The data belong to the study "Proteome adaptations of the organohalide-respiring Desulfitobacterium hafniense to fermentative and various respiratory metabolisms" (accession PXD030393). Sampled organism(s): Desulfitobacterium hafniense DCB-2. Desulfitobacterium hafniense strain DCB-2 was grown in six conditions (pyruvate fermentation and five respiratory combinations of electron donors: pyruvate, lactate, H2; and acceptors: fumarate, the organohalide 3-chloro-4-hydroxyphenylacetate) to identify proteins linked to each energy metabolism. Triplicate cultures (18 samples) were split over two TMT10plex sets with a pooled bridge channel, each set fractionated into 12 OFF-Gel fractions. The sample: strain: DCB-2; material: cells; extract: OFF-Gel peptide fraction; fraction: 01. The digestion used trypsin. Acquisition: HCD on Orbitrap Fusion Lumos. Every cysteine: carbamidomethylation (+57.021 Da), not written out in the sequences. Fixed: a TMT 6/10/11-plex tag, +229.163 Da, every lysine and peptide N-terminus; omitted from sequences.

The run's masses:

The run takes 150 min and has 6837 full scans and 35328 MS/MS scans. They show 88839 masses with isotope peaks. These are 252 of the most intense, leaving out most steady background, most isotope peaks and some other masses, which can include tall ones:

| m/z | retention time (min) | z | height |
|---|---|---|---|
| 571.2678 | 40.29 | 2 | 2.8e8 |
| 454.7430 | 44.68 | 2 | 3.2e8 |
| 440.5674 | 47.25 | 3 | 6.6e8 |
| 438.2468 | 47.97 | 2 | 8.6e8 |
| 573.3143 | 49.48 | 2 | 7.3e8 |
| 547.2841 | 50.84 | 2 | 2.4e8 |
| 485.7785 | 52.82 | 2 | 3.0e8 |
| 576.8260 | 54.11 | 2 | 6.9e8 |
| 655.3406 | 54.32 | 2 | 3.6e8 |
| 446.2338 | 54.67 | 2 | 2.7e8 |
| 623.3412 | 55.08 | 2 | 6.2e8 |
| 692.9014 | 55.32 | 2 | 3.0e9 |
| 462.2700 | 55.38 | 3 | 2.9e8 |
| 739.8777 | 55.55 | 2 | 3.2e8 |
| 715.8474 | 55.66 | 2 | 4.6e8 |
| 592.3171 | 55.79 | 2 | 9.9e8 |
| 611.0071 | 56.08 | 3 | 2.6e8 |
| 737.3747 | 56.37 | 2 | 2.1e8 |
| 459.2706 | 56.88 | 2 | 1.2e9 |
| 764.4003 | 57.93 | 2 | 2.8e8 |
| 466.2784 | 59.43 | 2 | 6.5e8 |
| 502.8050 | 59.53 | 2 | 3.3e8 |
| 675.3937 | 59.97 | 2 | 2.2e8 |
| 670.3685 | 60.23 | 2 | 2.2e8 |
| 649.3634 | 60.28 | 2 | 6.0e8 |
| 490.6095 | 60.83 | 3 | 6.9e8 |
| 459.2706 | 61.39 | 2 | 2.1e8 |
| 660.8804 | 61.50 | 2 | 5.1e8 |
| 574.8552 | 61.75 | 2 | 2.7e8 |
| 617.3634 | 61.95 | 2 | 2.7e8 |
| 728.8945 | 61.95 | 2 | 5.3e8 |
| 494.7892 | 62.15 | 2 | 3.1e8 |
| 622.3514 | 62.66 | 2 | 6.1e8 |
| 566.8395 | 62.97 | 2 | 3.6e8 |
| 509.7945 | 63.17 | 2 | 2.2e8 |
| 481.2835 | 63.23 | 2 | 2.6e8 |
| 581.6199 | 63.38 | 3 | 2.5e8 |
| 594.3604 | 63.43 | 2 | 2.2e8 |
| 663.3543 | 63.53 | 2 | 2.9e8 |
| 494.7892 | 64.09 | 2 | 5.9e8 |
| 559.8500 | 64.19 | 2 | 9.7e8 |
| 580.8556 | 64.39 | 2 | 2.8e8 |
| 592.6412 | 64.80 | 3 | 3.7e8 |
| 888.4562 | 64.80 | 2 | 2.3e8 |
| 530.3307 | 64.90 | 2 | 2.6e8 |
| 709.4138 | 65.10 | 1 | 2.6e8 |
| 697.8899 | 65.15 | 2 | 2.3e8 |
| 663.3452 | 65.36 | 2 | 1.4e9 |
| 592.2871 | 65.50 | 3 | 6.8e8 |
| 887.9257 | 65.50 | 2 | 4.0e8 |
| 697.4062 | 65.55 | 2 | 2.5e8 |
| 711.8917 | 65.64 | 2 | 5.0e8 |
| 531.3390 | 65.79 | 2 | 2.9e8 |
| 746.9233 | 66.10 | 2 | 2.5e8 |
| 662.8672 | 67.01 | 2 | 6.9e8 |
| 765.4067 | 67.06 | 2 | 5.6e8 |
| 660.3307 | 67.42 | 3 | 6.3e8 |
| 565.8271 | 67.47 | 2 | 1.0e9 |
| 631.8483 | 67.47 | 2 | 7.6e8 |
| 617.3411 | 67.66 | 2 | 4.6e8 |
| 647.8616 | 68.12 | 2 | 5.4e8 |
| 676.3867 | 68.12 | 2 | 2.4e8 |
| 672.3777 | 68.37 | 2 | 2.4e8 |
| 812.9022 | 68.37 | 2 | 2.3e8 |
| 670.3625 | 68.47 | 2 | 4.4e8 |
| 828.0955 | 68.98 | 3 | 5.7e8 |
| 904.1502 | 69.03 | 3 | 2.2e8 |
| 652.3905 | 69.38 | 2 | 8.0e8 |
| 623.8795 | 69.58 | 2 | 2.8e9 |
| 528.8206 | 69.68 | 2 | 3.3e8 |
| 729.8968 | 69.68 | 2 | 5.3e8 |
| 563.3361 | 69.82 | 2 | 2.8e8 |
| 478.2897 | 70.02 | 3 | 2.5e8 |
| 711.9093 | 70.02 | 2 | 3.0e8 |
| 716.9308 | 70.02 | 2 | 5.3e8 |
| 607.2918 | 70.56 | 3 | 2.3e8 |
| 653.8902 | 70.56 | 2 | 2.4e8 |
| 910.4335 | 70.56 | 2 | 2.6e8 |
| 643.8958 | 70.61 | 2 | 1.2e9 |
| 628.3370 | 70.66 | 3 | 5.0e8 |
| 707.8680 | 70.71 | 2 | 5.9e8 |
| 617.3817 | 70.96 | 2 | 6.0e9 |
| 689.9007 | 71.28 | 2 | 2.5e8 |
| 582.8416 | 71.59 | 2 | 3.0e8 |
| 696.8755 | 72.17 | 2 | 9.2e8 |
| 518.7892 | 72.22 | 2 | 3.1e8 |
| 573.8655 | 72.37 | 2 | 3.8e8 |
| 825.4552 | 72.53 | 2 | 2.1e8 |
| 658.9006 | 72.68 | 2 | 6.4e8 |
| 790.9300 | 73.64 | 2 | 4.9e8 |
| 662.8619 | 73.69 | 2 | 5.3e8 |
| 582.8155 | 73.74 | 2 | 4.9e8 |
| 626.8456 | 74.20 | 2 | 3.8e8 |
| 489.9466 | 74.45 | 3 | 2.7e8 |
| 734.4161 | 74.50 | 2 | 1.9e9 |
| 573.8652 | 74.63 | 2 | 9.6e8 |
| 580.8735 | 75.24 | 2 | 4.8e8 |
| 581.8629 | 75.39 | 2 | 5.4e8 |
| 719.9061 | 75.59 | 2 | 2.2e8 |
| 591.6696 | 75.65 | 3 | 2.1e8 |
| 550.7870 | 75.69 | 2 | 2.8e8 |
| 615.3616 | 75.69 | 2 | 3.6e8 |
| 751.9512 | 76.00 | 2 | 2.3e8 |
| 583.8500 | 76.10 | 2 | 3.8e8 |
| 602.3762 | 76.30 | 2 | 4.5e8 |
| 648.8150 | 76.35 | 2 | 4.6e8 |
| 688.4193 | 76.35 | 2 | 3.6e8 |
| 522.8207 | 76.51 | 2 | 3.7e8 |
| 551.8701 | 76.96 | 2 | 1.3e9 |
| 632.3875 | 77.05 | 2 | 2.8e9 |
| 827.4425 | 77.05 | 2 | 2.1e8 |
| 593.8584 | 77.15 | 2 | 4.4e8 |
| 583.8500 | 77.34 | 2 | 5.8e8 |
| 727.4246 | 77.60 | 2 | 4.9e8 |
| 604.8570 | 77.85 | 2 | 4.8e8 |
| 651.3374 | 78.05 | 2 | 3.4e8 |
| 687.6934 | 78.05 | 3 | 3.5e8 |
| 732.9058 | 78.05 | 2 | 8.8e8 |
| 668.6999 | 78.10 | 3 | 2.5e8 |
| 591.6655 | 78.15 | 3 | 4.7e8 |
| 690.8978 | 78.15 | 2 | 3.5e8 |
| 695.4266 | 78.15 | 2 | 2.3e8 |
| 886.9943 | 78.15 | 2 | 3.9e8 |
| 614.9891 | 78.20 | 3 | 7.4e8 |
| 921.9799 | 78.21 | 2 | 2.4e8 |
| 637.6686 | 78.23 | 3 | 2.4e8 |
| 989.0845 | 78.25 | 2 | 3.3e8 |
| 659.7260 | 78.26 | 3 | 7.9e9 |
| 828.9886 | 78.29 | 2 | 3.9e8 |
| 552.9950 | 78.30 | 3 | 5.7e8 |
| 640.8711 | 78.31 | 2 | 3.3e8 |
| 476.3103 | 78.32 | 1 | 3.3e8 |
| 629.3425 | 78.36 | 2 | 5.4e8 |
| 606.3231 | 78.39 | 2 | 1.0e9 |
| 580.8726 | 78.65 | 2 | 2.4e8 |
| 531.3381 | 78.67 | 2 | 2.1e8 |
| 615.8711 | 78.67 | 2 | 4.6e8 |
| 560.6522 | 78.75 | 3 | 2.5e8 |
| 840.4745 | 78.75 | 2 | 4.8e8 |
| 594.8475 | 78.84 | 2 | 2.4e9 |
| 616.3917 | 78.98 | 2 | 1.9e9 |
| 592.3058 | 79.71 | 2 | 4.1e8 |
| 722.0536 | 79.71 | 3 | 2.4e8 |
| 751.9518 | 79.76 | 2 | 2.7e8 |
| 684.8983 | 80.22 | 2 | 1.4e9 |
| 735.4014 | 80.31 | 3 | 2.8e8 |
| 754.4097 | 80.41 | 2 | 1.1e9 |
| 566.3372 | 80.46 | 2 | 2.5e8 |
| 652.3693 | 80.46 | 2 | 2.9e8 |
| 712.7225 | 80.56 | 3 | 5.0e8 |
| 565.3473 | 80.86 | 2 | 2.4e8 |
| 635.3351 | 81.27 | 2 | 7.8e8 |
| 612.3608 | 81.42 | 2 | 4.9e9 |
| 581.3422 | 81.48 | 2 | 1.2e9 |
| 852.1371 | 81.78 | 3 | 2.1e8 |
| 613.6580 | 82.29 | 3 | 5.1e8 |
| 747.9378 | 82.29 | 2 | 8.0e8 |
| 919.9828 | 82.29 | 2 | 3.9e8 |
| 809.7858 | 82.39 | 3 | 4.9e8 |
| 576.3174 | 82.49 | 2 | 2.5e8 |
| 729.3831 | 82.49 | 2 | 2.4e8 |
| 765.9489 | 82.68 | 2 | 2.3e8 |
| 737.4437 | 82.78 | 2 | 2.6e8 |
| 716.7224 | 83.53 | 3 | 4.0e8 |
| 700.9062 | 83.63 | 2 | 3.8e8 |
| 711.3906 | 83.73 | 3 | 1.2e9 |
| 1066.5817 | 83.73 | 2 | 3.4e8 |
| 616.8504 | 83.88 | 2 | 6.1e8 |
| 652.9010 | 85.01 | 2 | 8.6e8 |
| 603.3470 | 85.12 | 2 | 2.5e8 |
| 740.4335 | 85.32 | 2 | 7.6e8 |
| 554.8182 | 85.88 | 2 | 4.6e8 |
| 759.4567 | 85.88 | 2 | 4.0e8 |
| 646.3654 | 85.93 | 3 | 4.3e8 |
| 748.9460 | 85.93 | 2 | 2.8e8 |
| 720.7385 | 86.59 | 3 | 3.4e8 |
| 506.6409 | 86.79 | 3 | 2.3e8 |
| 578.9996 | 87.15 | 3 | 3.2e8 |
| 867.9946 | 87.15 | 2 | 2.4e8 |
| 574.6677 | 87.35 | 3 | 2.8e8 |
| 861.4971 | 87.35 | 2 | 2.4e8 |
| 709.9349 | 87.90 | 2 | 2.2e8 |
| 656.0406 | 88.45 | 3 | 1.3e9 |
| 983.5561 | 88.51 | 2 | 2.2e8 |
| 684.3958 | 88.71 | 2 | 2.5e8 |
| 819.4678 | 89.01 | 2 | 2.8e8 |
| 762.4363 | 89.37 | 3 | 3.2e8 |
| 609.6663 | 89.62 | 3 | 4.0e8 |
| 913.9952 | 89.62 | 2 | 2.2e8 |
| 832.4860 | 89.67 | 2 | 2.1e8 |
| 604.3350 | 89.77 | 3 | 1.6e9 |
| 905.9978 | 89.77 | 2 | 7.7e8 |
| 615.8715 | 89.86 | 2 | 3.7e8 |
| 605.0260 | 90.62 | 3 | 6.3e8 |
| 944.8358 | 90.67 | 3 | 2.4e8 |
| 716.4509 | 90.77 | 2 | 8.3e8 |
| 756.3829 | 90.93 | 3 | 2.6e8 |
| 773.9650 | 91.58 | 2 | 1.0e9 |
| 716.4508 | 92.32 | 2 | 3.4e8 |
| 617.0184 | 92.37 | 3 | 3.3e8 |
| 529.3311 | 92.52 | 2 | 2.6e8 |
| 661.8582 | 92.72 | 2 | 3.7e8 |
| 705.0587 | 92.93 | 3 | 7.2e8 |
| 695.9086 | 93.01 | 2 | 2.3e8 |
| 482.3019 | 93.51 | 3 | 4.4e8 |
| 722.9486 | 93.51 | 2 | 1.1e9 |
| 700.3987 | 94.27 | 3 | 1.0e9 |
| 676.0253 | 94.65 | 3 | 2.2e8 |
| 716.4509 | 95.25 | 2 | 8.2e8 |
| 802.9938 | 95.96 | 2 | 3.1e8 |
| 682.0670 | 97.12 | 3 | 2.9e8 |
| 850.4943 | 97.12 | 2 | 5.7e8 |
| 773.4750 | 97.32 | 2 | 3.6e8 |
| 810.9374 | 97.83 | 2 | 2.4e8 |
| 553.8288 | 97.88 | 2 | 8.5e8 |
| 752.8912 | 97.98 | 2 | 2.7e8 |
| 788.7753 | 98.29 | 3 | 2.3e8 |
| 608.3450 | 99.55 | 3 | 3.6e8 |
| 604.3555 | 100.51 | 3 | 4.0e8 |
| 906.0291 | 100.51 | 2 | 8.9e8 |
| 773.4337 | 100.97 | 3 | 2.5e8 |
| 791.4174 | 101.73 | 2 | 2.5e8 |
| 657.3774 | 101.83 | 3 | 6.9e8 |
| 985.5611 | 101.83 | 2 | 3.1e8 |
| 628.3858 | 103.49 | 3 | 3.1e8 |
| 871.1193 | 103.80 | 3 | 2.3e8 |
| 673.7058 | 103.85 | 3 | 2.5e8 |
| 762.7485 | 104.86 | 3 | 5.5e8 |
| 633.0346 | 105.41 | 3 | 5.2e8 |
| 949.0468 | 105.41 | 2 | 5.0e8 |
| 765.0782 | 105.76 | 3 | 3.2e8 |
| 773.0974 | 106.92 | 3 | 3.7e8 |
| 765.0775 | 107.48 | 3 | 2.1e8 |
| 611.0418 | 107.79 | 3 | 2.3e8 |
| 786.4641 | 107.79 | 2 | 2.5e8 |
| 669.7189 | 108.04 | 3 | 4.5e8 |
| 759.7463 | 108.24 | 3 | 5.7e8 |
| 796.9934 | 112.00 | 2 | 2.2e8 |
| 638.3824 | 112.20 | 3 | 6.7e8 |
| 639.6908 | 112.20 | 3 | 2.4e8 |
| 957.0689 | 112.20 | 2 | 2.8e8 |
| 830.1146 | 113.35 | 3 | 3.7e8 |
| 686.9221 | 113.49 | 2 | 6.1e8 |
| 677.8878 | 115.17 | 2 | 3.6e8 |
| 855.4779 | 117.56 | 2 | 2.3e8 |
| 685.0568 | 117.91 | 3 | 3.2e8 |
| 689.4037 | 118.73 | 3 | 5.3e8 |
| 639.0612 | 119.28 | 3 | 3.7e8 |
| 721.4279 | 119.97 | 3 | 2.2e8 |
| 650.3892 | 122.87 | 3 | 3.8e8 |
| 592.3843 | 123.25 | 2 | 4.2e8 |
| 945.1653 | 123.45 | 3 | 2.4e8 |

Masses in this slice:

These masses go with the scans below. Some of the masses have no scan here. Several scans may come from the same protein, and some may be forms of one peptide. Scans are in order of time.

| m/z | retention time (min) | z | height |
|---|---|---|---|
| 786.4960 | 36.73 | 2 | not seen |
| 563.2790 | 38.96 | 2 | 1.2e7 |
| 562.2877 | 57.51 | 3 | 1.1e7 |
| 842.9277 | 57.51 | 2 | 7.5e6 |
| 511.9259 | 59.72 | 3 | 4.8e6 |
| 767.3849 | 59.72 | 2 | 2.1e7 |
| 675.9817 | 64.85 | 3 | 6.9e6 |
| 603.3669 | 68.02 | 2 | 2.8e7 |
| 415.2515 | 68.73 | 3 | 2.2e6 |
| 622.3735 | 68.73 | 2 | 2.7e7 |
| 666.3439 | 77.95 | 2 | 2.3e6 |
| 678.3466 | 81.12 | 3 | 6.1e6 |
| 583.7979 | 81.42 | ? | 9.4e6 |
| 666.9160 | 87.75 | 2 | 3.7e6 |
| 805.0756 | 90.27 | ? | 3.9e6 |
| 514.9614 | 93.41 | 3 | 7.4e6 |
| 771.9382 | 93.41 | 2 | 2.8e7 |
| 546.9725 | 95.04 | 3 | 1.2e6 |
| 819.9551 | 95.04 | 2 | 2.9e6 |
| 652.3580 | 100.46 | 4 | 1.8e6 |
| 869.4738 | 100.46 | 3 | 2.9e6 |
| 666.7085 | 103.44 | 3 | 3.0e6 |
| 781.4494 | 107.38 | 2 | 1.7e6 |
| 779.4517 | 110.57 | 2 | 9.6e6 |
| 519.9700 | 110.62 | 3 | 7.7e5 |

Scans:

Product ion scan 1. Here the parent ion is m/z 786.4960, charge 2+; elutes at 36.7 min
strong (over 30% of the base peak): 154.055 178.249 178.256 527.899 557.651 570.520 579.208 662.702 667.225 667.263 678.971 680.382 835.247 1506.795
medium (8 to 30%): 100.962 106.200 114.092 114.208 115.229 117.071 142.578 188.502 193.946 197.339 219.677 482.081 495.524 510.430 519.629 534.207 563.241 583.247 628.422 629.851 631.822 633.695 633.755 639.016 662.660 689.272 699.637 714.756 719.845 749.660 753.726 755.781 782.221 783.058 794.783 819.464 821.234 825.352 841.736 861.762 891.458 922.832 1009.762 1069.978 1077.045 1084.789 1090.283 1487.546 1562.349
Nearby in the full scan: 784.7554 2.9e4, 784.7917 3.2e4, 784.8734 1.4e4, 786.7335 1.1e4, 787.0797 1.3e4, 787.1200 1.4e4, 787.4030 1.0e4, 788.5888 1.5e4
Likeliest peptide: no confident match

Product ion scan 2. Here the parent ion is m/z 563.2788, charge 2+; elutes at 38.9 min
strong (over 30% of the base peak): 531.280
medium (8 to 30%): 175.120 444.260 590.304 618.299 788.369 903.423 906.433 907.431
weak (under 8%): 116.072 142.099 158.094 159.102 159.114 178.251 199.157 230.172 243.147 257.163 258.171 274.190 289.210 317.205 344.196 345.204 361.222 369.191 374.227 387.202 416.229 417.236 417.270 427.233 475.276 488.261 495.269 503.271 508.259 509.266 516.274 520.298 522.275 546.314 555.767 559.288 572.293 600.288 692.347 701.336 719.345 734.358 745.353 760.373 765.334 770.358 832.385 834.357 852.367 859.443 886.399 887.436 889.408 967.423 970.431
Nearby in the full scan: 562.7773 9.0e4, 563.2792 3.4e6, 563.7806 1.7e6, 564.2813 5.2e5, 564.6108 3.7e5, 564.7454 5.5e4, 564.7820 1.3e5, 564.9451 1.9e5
Likeliest peptide: SGEDM[Oxidation]SVR (confidence 99%)
Matched peaks:
m/z 158.094: y1-NH3
m/z 175.120: y1
m/z 230.172: whole tag
m/z 257.163: y2-NH3
m/z 274.190: y2
m/z 289.210: a1
m/z 317.205: b1
m/z 344.196: y3-NH3
m/z 361.222: y3
m/z 374.227: b2
m/z 444.260: y4-CH4SO
m/z 475.276: a3
m/z 503.271: b3
m/z 508.259: y4
m/z 531.280: parent-CH4SO^2+
m/z 559.288: y5-CH4SO
m/z 590.304: a4
m/z 600.288: b4-H2O
m/z 618.299: b4
m/z 701.336: b5-CH4SO
m/z 745.353: y7-CH4SO
m/z 765.334: b5
m/z 788.369: b6-CH4SO
m/z 834.357: b6-H2O
m/z 852.367: b6
m/z 887.436: b7-CH4SO

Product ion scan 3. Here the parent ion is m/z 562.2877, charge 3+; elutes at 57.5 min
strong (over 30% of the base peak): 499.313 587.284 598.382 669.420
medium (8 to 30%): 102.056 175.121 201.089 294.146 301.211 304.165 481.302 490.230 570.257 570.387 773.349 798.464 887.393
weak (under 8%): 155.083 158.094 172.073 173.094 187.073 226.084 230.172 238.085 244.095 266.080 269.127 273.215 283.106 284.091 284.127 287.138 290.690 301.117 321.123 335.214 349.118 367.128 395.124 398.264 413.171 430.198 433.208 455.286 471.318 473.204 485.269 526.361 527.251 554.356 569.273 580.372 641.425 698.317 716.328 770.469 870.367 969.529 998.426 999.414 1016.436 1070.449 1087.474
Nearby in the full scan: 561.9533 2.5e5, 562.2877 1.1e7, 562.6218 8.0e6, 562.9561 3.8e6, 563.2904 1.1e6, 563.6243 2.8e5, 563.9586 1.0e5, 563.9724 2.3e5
Likeliest peptide: APTVAENGEPGEER (confidence 99%)
Matched peaks:
m/z 102.056: Imm-E
m/z 155.083: internal-PG
m/z 158.094: y1-NH3
m/z 172.073: internal-NG
m/z 173.094: internal-AE-CO
m/z 175.121: y1
m/z 187.073: internal-GE
m/z 201.089: internal-AE
m/z 226.084: internal-EN-H2O
m/z 230.172: whole tag
m/z 244.095: internal-EN
m/z 273.215: a1
m/z 283.106: internal-ENG-H2O
m/z 284.127: internal-GEP
m/z 287.138: y2-NH3
m/z 294.146: y5^2+
m/z 301.117: internal-ENG
m/z 301.211: b1
m/z 304.165: y2
m/z 398.264: b2
m/z 413.171: internal-EPGE
m/z 433.208: y3
m/z 471.318: a3
m/z 473.204: y4-NH3
m/z 481.302: b3-H2O
m/z 490.230: y4
m/z 499.313: b3
m/z 569.273: y5-H2O
m/z 570.257: y5-NH3
m/z 570.387: a4
m/z 580.372: b4-H2O
m/z 587.284: y5
m/z 598.382: b4
m/z 641.425: a5
m/z 669.420: b5
m/z 698.317: y6-H2O
m/z 716.328: y6
m/z 770.469: a6
m/z 773.349: y7
m/z 798.464: b6
m/z 870.367: y8-NH3
m/z 887.393: y8
m/z 969.529: b8
m/z 998.426: y9-H2O
m/z 999.414: y9-NH3
m/z 1016.436: y9
m/z 1070.449: y10-NH3
m/z 1087.474: y10

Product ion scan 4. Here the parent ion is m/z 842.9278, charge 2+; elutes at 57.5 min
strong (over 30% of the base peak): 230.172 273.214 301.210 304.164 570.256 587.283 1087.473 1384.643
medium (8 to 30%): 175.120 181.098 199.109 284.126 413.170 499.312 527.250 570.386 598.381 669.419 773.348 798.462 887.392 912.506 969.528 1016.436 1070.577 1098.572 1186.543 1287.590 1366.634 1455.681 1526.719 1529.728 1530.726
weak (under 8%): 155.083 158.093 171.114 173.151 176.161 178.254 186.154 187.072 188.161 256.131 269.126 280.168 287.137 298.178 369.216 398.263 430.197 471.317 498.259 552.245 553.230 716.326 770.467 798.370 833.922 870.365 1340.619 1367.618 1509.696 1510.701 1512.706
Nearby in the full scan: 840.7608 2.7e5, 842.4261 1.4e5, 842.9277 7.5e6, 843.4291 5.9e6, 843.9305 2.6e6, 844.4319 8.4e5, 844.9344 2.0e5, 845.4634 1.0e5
The same neutral mass as scan 3, in a different charge state and at about the same time. Recurring here: scan 3's y1, y2, y5, y6, y7, y8, y9 and y10.
Likeliest peptide: APTVAENGEPGEER (confidence 99%)
Matched peaks:
m/z 155.083: internal-PG
m/z 158.093: y1-NH3
m/z 171.114: internal-VA
m/z 175.120: y1
m/z 181.098: internal-PT-H2O
m/z 187.072: internal-GE
m/z 199.109: internal-PT
m/z 230.172: whole tag
m/z 273.214: a1
m/z 280.168: internal-PTV-H2O
m/z 284.126: internal-GEP
m/z 287.137: y2-NH3
m/z 298.178: internal-PTV
m/z 301.210: b1
m/z 304.164: y2
m/z 369.216: internal-PTVA
m/z 398.263: b2
m/z 413.170: internal-EPGE
m/z 471.317: a3
m/z 498.259: internal-PTVAE
m/z 499.312: b3
m/z 570.256: y5-NH3
m/z 570.386: a4
m/z 587.283: y5
m/z 598.381: b4
m/z 669.419: b5
m/z 716.326: y6
m/z 770.467: a6
m/z 773.348: y7
m/z 798.462: b6
m/z 833.922: parent-H2O^2+
m/z 870.365: y8-NH3
m/z 887.392: y8
m/z 912.506: b7
m/z 969.528: b8
m/z 1016.436: y9
m/z 1070.577: a9
m/z 1087.473: y10
m/z 1098.572: b9
m/z 1186.543: y11
m/z 1287.590: y12
m/z 1366.634: y13-H2O
m/z 1367.618: y13-NH3
m/z 1384.643: y13

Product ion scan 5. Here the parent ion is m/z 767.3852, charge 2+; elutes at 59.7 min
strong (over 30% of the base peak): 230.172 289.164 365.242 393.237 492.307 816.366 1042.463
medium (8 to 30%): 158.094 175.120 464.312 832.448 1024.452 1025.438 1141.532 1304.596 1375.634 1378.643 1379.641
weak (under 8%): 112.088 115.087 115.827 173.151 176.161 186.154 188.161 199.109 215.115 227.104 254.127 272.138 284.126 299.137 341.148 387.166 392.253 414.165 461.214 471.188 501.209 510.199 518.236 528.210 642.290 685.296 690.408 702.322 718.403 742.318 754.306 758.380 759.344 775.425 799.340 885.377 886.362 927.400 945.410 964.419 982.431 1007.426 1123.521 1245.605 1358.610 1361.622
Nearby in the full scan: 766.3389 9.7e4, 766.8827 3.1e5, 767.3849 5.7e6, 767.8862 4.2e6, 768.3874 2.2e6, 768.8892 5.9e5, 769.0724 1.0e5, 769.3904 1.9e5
Likeliest peptide: YVPEGGPSGGDGGR (confidence 99%)
Matched peaks:
m/z 112.088: Imm-R-NH3
m/z 158.094: y1-NH3
m/z 175.120: y1
m/z 199.109: internal-PE-CO
m/z 215.115: y2-NH3
m/z 227.104: internal-PE
m/z 230.172: whole tag
m/z 272.138: y3-NH3
m/z 284.126: internal-PEG
m/z 289.164: y3
m/z 299.137: internal-GGPS
m/z 341.148: internal-PEGG
m/z 365.242: a1
m/z 387.166: y4-NH3
m/z 393.237: b1
m/z 414.165: internal-PSGGD
m/z 461.214: y5
m/z 464.312: a2
m/z 471.188: internal-PSGGDG
m/z 492.307: b2
m/z 501.209: y6-NH3
m/z 518.236: y6
m/z 685.296: y8-NH3
m/z 690.408: a4
m/z 702.322: y8
m/z 718.403: b4
m/z 742.318: y9-NH3
m/z 758.380: parent-H2O^2+
m/z 759.344: y9
m/z 775.425: b5
m/z 799.340: y10-NH3
m/z 816.366: y10
m/z 832.448: b6
m/z 927.400: y11-H2O
m/z 945.410: y11
m/z 1024.452: y12-H2O
m/z 1025.438: y12-NH3
m/z 1042.463: y12
m/z 1123.521: y13-H2O
m/z 1141.532: y13
m/z 1245.605: b11

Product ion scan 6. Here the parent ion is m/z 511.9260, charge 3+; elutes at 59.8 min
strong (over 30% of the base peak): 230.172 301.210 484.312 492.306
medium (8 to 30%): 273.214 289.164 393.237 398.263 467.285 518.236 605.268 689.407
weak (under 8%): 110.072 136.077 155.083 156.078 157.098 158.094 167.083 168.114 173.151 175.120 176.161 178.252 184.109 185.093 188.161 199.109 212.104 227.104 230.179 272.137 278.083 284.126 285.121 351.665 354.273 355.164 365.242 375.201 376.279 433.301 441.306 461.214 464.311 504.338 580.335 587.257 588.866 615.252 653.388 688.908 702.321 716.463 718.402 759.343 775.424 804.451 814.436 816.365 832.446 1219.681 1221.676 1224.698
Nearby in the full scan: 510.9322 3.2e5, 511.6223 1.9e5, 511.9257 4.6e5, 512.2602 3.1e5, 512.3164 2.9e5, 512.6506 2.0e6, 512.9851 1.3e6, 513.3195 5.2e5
The same neutral mass as scan 5, in a different charge state and at about the same time. Recurring here: that scan's b6, y1, y3, y5, y6, y8, y9 and y10.
Likeliest peptide: YVPEGGPSGGDGGR (confidence 99%)
Matched peaks:
m/z 136.077: Imm-Y
m/z 158.094: y1-NH3
m/z 175.120: y1
m/z 212.104: internal-GGP
m/z 230.172: whole tag
m/z 272.137: y3-NH3
m/z 284.126: internal-PEG
m/z 289.164: y3
m/z 351.665: y8^2+
m/z 365.242: a1
m/z 393.237: b1
m/z 461.214: y5
m/z 464.311: a2
m/z 492.306: b2
m/z 518.236: y6
m/z 587.257: y7-H2O
m/z 605.268: y7
m/z 702.321: y8
m/z 718.402: b4
m/z 759.343: y9
m/z 775.424: b5
m/z 804.451: a6
m/z 814.436: b6-H2O
m/z 816.365: y10
m/z 832.446: b6

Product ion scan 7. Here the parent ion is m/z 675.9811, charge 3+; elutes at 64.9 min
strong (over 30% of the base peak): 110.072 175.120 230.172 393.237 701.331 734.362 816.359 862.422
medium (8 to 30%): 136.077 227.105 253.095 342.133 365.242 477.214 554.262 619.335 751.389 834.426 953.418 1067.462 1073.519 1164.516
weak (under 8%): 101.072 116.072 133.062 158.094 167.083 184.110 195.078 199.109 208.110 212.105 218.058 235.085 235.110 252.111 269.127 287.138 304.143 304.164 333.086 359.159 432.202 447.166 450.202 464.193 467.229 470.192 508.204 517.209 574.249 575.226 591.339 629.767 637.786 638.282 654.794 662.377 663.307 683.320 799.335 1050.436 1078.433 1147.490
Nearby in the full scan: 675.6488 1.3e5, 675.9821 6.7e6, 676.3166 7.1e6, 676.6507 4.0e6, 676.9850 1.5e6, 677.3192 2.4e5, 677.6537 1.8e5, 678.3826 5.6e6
Likeliest peptide: YPEDQPNHDFSYER (confidence 99%)
Matched peaks:
m/z 101.072: Imm-Q
m/z 110.072: Imm-H
m/z 136.077: Imm-Y
m/z 158.094: y1-NH3
m/z 175.120: y1
m/z 184.110: internal-PN-CO
m/z 199.109: internal-PE-CO
m/z 212.105: internal-PN
m/z 227.105: internal-PE
m/z 230.172: whole tag
m/z 235.110: internal-FS
m/z 252.111: internal-NH
m/z 253.095: internal-HD
m/z 287.138: y2-NH3
m/z 304.164: y2
m/z 342.133: internal-PED
m/z 365.242: a1
m/z 393.237: b1
m/z 450.202: y3-NH3
m/z 464.193: internal-PNHD
m/z 467.229: y3
m/z 470.192: internal-PEDQ
m/z 477.214: y7^2+
m/z 554.262: y4
m/z 574.249: y9-NH3^2+
m/z 591.339: a3
m/z 619.335: b3
m/z 637.786: y10-H2O^2+
m/z 638.282: y10-NH3^2+
m/z 654.794: b9-NH3^2+
m/z 663.307: b9^2+
m/z 683.320: y5-H2O
m/z 701.331: y5
m/z 734.362: b4
m/z 799.335: y6-NH3
m/z 816.359: y6
m/z 834.426: a5
m/z 862.422: b5
m/z 953.418: y7
m/z 1050.436: y8-NH3
m/z 1067.462: y8
m/z 1073.519: b7
m/z 1147.490: y9-NH3
m/z 1164.516: y9

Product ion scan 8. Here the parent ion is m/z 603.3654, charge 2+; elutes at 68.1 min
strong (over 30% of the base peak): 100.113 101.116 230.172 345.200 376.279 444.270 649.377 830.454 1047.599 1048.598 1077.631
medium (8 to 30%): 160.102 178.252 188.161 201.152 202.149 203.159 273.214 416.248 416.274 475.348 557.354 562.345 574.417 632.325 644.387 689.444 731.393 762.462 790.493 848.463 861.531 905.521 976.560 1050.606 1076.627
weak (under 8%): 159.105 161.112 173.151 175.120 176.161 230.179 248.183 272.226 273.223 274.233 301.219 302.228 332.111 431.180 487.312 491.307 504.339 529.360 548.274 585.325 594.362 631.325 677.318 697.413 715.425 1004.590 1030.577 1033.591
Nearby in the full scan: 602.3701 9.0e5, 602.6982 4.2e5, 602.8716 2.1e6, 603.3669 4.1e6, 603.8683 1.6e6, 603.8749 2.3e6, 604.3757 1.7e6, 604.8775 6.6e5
Likeliest peptide: DVISADK (confidence 99%)
Matched peaks:
m/z 230.172: whole tag
m/z 345.200: b1
m/z 376.279: y1
m/z 416.274: a2
m/z 444.270: b2
m/z 491.307: y2
m/z 529.360: a3
m/z 557.354: b3
m/z 562.345: y3
m/z 594.362: parent-H2O^2+
m/z 644.387: b4
m/z 649.377: y4
m/z 697.413: b5-H2O
m/z 715.425: b5
m/z 762.462: y5
m/z 830.454: b6
m/z 861.531: y6

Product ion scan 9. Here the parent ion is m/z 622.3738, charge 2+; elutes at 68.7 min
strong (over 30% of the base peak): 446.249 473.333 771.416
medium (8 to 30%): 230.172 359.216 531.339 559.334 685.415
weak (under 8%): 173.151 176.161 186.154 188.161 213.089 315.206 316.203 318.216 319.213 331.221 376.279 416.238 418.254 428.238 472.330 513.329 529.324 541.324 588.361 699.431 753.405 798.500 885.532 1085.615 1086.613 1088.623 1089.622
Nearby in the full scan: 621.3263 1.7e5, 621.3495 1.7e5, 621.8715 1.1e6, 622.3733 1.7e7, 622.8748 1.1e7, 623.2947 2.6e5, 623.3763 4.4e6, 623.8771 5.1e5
Likeliest peptide: ESIPDPK (confidence 99%)
Matched peaks:
m/z 213.089: internal-PD
m/z 230.172: whole tag
m/z 331.221: a1
m/z 359.216: b1
m/z 376.279: y1
m/z 418.254: a2
m/z 428.238: b2-H2O
m/z 446.249: b2
m/z 473.333: y2
m/z 531.339: a3
m/z 541.324: b3-H2O
m/z 559.334: b3
m/z 588.361: y3
m/z 685.415: y4
m/z 753.405: b5-H2O
m/z 771.416: b5
m/z 798.500: y5
m/z 885.532: y6

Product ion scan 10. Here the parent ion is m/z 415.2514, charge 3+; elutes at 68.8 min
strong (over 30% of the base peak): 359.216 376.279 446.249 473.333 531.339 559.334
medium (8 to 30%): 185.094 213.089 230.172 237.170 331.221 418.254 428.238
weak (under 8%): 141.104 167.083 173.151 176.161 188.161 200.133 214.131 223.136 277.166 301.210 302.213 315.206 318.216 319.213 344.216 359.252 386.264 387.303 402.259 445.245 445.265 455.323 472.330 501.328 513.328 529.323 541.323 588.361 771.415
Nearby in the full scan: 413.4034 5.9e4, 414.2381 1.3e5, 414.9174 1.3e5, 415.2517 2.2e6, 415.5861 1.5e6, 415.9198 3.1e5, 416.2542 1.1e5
The same neutral mass as scan 9, in a different charge state and at about the same time. The peaks in common include scan 9's b1, b2, b3, b5, y1, y2 and y3.
Likeliest peptide: ESIPDPK (confidence 99%)
Matched peaks:
m/z 185.094: internal-PD-CO
m/z 213.089: internal-PD
m/z 230.172: whole tag
m/z 237.170: y2^2+
m/z 331.221: a1
m/z 359.216: b1
m/z 359.252: y1-NH3
m/z 376.279: y1
m/z 418.254: a2
m/z 428.238: b2-H2O
m/z 446.249: b2
m/z 455.323: y2-H2O
m/z 473.333: y2
m/z 531.339: a3
m/z 541.323: b3-H2O
m/z 559.334: b3
m/z 588.361: y3
m/z 771.415: b5

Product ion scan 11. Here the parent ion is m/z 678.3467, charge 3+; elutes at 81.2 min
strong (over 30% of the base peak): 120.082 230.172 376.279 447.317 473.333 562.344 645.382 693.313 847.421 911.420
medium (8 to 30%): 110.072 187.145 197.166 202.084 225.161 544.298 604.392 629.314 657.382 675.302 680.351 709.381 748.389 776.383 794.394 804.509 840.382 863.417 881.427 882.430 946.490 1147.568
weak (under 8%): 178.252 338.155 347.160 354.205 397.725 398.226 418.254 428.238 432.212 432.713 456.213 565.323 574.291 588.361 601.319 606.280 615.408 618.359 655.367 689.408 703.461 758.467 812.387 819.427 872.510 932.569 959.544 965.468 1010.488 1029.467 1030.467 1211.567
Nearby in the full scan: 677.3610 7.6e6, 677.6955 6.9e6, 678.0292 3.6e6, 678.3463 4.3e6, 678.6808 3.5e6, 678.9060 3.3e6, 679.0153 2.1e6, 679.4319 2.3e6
Likeliest peptide: M[Oxidation]DNSFAVSNIM[Oxidation]DAK (confidence 99%)
Matched peaks:
m/z 120.082: Imm-F
m/z 230.172: whole tag
m/z 376.279: y1
m/z 428.238: b2-CH4SO
m/z 447.317: y2
m/z 562.344: y3
m/z 606.280: b3
m/z 629.314: b4-CH4SO
m/z 645.382: y4-CH4SO
m/z 675.302: b4-H2O
m/z 693.313: b4
m/z 709.381: y4
m/z 758.467: y5-CH4SO
m/z 776.383: b5-CH4SO
m/z 812.387: a5
m/z 840.382: b5
m/z 847.421: b6-CH4SO
m/z 872.510: y6-CH4SO
m/z 911.420: b6
m/z 946.490: b7-CH4SO
m/z 959.544: y7-CH4SO
m/z 1010.488: b7
m/z 1147.568: b9-CH4SO
m/z 1211.567: b9

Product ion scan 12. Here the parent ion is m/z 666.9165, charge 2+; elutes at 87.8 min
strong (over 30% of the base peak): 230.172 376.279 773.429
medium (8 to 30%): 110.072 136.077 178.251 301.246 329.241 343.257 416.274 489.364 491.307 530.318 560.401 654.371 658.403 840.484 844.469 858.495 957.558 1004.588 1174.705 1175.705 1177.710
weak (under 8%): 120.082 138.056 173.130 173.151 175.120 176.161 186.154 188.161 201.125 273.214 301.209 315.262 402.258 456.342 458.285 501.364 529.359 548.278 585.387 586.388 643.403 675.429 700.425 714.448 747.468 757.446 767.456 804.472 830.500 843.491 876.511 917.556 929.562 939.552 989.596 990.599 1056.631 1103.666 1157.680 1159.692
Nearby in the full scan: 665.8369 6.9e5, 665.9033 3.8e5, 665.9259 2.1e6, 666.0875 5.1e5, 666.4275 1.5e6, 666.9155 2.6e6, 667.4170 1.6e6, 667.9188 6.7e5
Likeliest peptide: VSLEDAIK (confidence 99%)
Matched peaks:
m/z 230.172: whole tag
m/z 301.246: a1
m/z 329.241: b1
m/z 376.279: y1
m/z 416.274: b2
m/z 489.364: y2
m/z 501.364: a3
m/z 529.359: b3
m/z 560.401: y3
m/z 658.403: b4
m/z 675.429: y4
m/z 773.429: b5
m/z 804.472: y5
m/z 844.469: b6
m/z 917.556: y6
m/z 929.562: a7
m/z 957.558: b7
m/z 1004.588: y7

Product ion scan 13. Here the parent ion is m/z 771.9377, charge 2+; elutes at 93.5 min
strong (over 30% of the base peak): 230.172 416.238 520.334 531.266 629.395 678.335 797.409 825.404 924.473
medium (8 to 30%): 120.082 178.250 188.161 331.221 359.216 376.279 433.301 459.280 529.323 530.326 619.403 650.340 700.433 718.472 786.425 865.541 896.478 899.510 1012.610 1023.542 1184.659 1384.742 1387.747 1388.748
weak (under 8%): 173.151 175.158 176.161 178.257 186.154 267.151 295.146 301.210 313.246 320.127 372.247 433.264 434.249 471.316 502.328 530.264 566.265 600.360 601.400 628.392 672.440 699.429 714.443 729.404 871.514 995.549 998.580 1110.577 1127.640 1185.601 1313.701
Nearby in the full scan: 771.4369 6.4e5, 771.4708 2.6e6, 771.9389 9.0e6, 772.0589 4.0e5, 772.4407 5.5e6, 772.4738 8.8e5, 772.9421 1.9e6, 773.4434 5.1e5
Likeliest peptide: EGDFFVVSGK (confidence 99%)
Matched peaks:
m/z 120.082: Imm-F
m/z 230.172: whole tag
m/z 267.151: internal-FF-CO
m/z 295.146: internal-FF
m/z 320.127: internal-GDF
m/z 331.221: a1
m/z 359.216: b1
m/z 376.279: y1
m/z 416.238: b2
m/z 433.301: y2
m/z 502.328: y3-H2O
m/z 520.334: y3
m/z 531.266: b3
m/z 619.403: y4
m/z 650.340: a4
m/z 678.335: b4
m/z 718.472: y5
m/z 797.409: a5
m/z 825.404: b5
m/z 865.541: y6
m/z 896.478: a6
m/z 924.473: b6
m/z 995.549: a7
m/z 1012.610: y7
m/z 1023.542: b7
m/z 1110.577: b8
m/z 1127.640: y8
m/z 1184.659: y9

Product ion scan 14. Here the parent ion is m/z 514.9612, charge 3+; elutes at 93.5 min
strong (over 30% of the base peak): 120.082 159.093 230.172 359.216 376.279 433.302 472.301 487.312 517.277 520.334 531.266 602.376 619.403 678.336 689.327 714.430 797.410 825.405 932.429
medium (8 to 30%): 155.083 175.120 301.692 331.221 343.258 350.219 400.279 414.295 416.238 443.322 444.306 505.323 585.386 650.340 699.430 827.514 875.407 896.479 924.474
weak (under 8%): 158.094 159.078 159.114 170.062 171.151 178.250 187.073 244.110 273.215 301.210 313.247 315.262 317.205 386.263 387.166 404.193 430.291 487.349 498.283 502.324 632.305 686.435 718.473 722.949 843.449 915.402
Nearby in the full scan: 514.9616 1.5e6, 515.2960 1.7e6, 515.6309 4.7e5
Same neutral mass as scan 13, at another charge and at about the same time. Shared peaks include that scan's b4, b5, b6, y1, y2, y3, y4 and y5.
Likeliest peptide: EGDFFVVSGK (confidence 99%)
Matched peaks:
m/z 120.082: Imm-F
m/z 230.172: whole tag
m/z 301.692: y4-NH3^2+
m/z 331.221: a1
m/z 359.216: b1
m/z 376.279: y1
m/z 416.238: b2
m/z 433.302: y2
m/z 502.324: y3-H2O
m/z 520.334: y3
m/z 531.266: b3
m/z 602.376: y4-NH3
m/z 619.403: y4
m/z 650.340: a4
m/z 678.336: b4
m/z 718.473: y5
m/z 797.410: a5
m/z 825.405: b5
m/z 896.479: a6
m/z 924.474: b6

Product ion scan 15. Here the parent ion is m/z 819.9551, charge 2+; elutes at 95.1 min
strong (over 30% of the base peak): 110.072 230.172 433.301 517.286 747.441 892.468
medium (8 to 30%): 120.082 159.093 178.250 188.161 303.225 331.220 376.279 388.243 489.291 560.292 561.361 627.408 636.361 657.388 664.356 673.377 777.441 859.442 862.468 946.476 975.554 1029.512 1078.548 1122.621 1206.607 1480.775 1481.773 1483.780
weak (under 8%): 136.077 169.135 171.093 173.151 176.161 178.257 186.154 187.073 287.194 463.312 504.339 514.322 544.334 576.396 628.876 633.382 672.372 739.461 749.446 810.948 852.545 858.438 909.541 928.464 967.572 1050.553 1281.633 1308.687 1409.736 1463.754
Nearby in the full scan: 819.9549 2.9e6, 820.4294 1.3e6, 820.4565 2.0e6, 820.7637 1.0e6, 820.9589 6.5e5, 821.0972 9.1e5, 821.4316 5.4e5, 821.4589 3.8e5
Likeliest peptide: TGEFLDWQGK (confidence 99%)
Matched peaks:
m/z 120.082: Imm-F
m/z 159.093: Imm-W
m/z 187.073: internal-GE
m/z 230.172: whole tag
m/z 303.225: a1
m/z 331.220: b1
m/z 376.279: y1
m/z 388.243: b2
m/z 433.301: y2
m/z 489.291: a3
m/z 517.286: b3
m/z 544.334: y3-NH3
m/z 561.361: y3
m/z 636.361: a4
m/z 664.356: b4
m/z 747.441: y4
m/z 749.446: a5
m/z 777.441: b5
m/z 810.948: parent-H2O^2+
m/z 862.468: y5
m/z 892.468: b6
m/z 975.554: y6
m/z 1050.553: a7
m/z 1078.548: b7
m/z 1122.621: y7
m/z 1206.607: b8
m/z 1308.687: y9

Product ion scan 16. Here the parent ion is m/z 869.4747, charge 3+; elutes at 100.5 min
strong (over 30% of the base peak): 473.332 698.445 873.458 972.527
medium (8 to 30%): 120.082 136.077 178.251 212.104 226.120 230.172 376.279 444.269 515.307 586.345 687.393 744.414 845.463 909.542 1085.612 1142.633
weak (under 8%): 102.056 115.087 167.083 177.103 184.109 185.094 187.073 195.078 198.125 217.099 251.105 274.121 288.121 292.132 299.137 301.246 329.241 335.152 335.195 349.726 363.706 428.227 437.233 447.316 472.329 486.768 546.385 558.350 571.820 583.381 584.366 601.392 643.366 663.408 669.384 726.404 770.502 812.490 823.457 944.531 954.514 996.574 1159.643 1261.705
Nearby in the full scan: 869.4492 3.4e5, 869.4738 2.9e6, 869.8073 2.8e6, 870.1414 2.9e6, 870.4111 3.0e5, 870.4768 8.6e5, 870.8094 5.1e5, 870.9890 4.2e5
Likeliest peptide: VDAATGEVLGFSAYSPNPQPK (confidence 99%)
Matched peaks:
m/z 102.056: Imm-E
m/z 120.082: Imm-F
m/z 136.077: Imm-Y
m/z 167.083: internal-SP-H2O
m/z 184.109: internal-PN-CO
m/z 185.094: internal-SP
m/z 187.073: internal-DA
m/z 198.125: internal-PQ-CO
m/z 212.104: internal-PN
m/z 226.120: internal-PQ
m/z 230.172: whole tag
m/z 251.105: internal-YS
m/z 274.121: internal-GFS-H2O
m/z 288.121: internal-TGE
m/z 292.132: internal-GFS
m/z 299.137: internal-SPN
m/z 301.246: a1
m/z 329.241: b1
m/z 349.726: y4^2+
m/z 376.279: y1
m/z 444.269: b2
m/z 473.332: y2
m/z 515.307: b3
m/z 558.350: a4
m/z 583.381: y3-H2O
m/z 584.366: y3-NH3
m/z 586.345: b4
m/z 601.392: y3
m/z 669.384: b5-H2O
m/z 687.393: b5
m/z 698.445: y4
m/z 726.404: b6-H2O
m/z 744.414: b6
m/z 812.490: y5
m/z 845.463: a7
m/z 873.458: b7
m/z 909.542: y6
m/z 944.531: a8
m/z 954.514: b8-H2O
m/z 972.527: b8
m/z 996.574: y7
m/z 1085.612: b9
m/z 1142.633: b10
m/z 1159.643: y8

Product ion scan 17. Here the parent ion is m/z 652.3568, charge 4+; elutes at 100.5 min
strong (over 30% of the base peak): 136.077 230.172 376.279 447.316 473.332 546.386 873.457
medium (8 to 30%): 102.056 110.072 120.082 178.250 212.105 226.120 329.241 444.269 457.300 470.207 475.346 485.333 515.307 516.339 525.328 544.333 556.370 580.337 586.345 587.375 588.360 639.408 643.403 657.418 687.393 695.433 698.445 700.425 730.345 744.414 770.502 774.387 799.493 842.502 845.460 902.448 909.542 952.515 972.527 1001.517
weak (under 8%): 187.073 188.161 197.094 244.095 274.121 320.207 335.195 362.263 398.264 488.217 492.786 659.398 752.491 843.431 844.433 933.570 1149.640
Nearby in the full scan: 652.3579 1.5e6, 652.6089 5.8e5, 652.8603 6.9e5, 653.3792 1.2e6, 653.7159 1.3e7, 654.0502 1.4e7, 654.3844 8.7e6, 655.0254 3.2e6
The same neutral mass as scan 16, in a different charge state and at about the same time. The peaks in common include scan 16's b5, b6, b7, b8, y1, y2, y4 and y6.
Likeliest peptide: VDAATGEVLGFSAYSPNPQPK (confidence 99%)
Matched peaks:
m/z 102.056: Imm-E
m/z 120.082: Imm-F
m/z 136.077: Imm-Y
m/z 187.073: internal-DA
m/z 212.105: internal-PN
m/z 226.120: internal-PQ
m/z 230.172: whole tag
m/z 329.241: b1
m/z 376.279: y1
m/z 444.269: b2
m/z 473.332: y2
m/z 515.307: b3
m/z 586.345: b4
m/z 659.398: a5
m/z 687.393: b5
m/z 698.445: y4
m/z 744.414: b6
m/z 845.460: a7
m/z 873.457: b7
m/z 909.542: y6
m/z 972.527: b8

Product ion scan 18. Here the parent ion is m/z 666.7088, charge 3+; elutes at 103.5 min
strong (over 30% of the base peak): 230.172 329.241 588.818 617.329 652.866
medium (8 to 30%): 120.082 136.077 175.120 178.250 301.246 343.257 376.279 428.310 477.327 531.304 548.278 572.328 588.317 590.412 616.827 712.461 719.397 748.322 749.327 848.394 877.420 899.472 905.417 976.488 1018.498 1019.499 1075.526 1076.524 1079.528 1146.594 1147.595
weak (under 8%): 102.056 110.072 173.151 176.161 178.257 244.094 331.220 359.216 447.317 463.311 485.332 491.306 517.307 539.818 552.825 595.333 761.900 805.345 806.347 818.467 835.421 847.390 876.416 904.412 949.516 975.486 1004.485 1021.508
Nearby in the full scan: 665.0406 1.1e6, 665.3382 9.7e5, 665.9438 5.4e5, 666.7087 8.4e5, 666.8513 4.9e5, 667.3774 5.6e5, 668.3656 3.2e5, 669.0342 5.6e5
Likeliest peptide: AAAEFVEADQFITK (confidence 90%)
Matched peaks:
m/z 102.056: Imm-E
m/z 120.082: Imm-F
m/z 230.172: whole tag
m/z 376.279: y1
m/z 477.327: y2
m/z 517.307: y7-H2O^2+
m/z 572.328: b4
m/z 590.412: y3
m/z 719.397: b5
m/z 818.467: b6

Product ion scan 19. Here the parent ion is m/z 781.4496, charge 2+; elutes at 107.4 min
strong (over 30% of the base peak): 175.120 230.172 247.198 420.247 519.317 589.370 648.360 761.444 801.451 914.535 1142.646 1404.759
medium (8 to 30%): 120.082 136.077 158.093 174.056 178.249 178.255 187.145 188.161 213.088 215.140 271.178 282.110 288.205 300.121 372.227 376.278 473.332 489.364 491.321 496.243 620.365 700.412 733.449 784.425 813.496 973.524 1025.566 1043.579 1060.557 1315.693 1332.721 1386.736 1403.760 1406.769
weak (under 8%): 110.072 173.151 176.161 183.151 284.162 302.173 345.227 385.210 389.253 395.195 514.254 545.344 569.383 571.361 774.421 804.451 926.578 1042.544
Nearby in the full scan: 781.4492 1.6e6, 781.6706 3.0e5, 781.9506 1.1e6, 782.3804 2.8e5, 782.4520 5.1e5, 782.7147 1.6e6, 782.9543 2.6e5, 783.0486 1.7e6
Likeliest peptide: W[Trp->Kynurenin]VEIPDSLTLR (confidence 90%)
Matched peaks:
m/z 158.093: y1-NH3
m/z 175.120: y1
m/z 187.145: internal-LT-CO
m/z 213.088: internal-PD
m/z 215.140: internal-LT
m/z 230.172: whole tag
m/z 271.178: y2-NH3
m/z 282.110: internal-PDS-H2O
m/z 284.162: internal-SLT-H2O
m/z 288.205: y2
m/z 300.121: internal-PDS
m/z 302.173: internal-SLT
m/z 372.227: y3-NH3
m/z 389.253: y3
m/z 420.247: b1
m/z 491.321: a2
m/z 514.254: internal-PDSLT
m/z 519.317: b2
m/z 571.361: y5-H2O
m/z 589.370: y5
m/z 620.365: a3
m/z 648.360: b3
m/z 733.449: a4
m/z 761.444: b4
m/z 784.425: y7-NH3
m/z 801.451: y7
m/z 914.535: y8
m/z 973.524: b6
m/z 1025.566: y9-H2O
m/z 1042.544: b7-H2O
m/z 1043.579: y9
m/z 1060.557: b7
m/z 1142.646: y10

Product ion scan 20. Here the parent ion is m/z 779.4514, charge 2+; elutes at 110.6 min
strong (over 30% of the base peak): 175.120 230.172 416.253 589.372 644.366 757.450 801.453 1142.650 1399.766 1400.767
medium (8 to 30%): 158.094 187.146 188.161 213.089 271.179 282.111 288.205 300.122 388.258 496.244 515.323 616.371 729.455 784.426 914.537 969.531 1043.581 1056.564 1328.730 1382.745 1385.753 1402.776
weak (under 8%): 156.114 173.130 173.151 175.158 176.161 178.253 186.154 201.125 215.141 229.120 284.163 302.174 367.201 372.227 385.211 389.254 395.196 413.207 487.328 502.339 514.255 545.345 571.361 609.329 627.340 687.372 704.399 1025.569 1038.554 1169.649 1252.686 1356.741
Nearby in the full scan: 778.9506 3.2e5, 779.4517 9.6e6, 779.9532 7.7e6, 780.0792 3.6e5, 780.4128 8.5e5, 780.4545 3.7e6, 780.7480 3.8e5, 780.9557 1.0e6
Relative to scan 19, the neutral mass is about 4.00 Da lighter. The peaks in common include scan 19's y1, y2, y3, y5, y7, y8, y9 and y10. Moved by the same mass: that scan's b1 to 416.253, b2 to 515.323, b3 to 644.366, b4 to 757.450, b6 to 969.531.
Likeliest peptide: WVEIPDSLTLR (confidence 99%)
Matched peaks:
m/z 158.094: y1-NH3
m/z 173.130: internal-SL-CO
m/z 175.120: y1
m/z 187.146: internal-LT-CO
m/z 201.125: internal-SL
m/z 213.089: internal-PD
m/z 215.141: internal-LT
m/z 229.120: internal-VE
m/z 230.172: whole tag
m/z 271.179: y2-NH3
m/z 282.111: internal-PDS-H2O
m/z 284.163: internal-SLT-H2O
m/z 288.205: y2
m/z 300.122: internal-PDS
m/z 302.174: internal-SLT
m/z 372.227: y3-NH3
m/z 388.258: a1
m/z 389.254: y3
m/z 413.207: internal-IPDS
m/z 416.253: b1
m/z 487.328: a2
m/z 502.339: y4
m/z 514.255: internal-PDSLT
m/z 515.323: b2
m/z 571.361: y5-H2O
m/z 589.372: y5
m/z 616.371: a3
m/z 627.340: internal-PDSLTL
m/z 644.366: b3
m/z 687.372: y6-NH3
m/z 704.399: y6
m/z 729.455: a4
m/z 757.450: b4
m/z 784.426: y7-NH3
m/z 801.453: y7
m/z 914.537: y8
m/z 969.531: b6
m/z 1025.569: y9-H2O
m/z 1038.554: b7-H2O
m/z 1043.581: y9
m/z 1056.564: b7
m/z 1142.650: y10
m/z 1169.649: b8
m/z 1252.686: b9-H2O

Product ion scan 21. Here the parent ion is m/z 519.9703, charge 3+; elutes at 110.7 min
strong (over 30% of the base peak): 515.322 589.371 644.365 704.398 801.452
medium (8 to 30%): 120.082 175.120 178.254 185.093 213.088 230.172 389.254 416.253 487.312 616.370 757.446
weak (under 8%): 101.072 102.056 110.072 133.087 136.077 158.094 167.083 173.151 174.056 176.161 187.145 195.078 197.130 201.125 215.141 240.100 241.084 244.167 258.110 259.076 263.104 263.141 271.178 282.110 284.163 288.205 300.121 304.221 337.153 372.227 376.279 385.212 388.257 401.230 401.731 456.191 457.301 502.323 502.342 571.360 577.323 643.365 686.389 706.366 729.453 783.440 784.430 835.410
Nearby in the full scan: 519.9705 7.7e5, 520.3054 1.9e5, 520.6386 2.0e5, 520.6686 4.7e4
Same neutral mass as scan 20, at another charge and at about the same time. The peaks in common include scan 20's b4, y1, y2, y3, y4, y5, y6 and y7.
Likeliest peptide: WVEIPDSLTLR (confidence 99%)
Matched peaks:
m/z 102.056: Imm-E
m/z 158.094: y1-NH3
m/z 175.120: y1
m/z 185.093: internal-PD-CO
m/z 187.145: internal-LT-CO
m/z 197.130: internal-LT-H2O
m/z 201.125: internal-SL
m/z 213.088: internal-PD
m/z 215.141: internal-LT
m/z 230.172: whole tag
m/z 271.178: y2-NH3
m/z 282.110: internal-PDS-H2O
m/z 288.205: y2
m/z 300.121: internal-PDS
m/z 372.227: y3-NH3
m/z 388.257: a1
m/z 389.254: y3
m/z 401.230: y7^2+
m/z 401.731: y7^2+ iso1
m/z 416.253: b1
m/z 502.342: y4
m/z 515.322: b2
m/z 571.360: y5-H2O
m/z 589.371: y5
m/z 616.370: a3
m/z 644.365: b3
m/z 686.389: y6-H2O
m/z 704.398: y6
m/z 729.453: a4
m/z 757.446: b4
m/z 783.440: y7-H2O
m/z 784.430: y7-NH3
m/z 801.452: y7

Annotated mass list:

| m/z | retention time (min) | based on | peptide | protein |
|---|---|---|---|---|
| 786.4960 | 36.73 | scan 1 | unknown | - |
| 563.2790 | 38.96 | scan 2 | SGEDM[Oxidation]SVR | obg |
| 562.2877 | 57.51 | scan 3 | APTVAENGEPGEER | obg |
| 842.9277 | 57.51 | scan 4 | APTVAENGEPGEER | obg |
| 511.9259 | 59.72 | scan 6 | YVPEGGPSGGDGGR | obg |
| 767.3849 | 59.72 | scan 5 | YVPEGGPSGGDGGR | obg |
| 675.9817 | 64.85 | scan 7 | YPEDQPNHDFSYER | Propeptide PepSY amd peptidase M4 (B8G254) |
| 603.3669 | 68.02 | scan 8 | DVISADK | Propeptide PepSY amd peptidase M4 (B8G254) |
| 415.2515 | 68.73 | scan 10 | ESIPDPK | Propeptide PepSY amd peptidase M4 (B8G254) |
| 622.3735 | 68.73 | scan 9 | ESIPDPK | Propeptide PepSY amd peptidase M4 (B8G254) |
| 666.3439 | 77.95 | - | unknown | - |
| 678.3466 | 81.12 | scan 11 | M[Oxidation]DNSFAVSNIM[Oxidation]DAK | Propeptide PepSY amd peptidase M4 (B8G254) |
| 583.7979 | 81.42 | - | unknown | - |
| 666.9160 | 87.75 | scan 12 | VSLEDAIK | Propeptide PepSY amd peptidase M4 (B8G254) |
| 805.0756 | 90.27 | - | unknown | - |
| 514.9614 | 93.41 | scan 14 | EGDFFVVSGK | obg |
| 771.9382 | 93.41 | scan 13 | EGDFFVVSGK | obg |
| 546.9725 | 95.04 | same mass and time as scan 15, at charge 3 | TGEFLDWQGK | Propeptide PepSY amd peptidase M4 (B8G254) |
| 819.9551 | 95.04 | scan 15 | TGEFLDWQGK | Propeptide PepSY amd peptidase M4 (B8G254) |
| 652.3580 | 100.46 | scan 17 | VDAATGEVLGFSAYSPNPQPK | Propeptide PepSY amd peptidase M4 (B8G254) |
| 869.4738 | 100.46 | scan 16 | VDAATGEVLGFSAYSPNPQPK | Propeptide PepSY amd peptidase M4 (B8G254) |
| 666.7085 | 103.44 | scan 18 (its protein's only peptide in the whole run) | AAAEFVEADQFITK | ABC transporter related (B8FXF2) (rests on one peptide) |
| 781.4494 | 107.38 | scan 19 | W[Trp->Kynurenin]VEIPDSLTLR | Propeptide PepSY amd peptidase M4 (B8G254) |
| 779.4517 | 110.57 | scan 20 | WVEIPDSLTLR | Propeptide PepSY amd peptidase M4 (B8G254) |
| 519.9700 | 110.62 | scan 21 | WVEIPDSLTLR | Propeptide PepSY amd peptidase M4 (B8G254) |

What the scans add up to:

- Scans 2, 3, 4, 5, 6, 13 and 14: 4 peptides of GTPase Obg (obg, B8FUR9). These scans cover residues 27-40, 81-88, 136-149 and 360-369 of its 424 residues.
- Scans 7, 8, 9, 10, 11, 12, 15, 16, 17, 19, 20 and 21: 8 peptides of Propeptide PepSY amd peptidase M4 (Dhaf_1316, B8G254). These scans cover residues 52-59, 215-228, 344-354, 390-410, 451-464 and 545-568 of its 742 residues.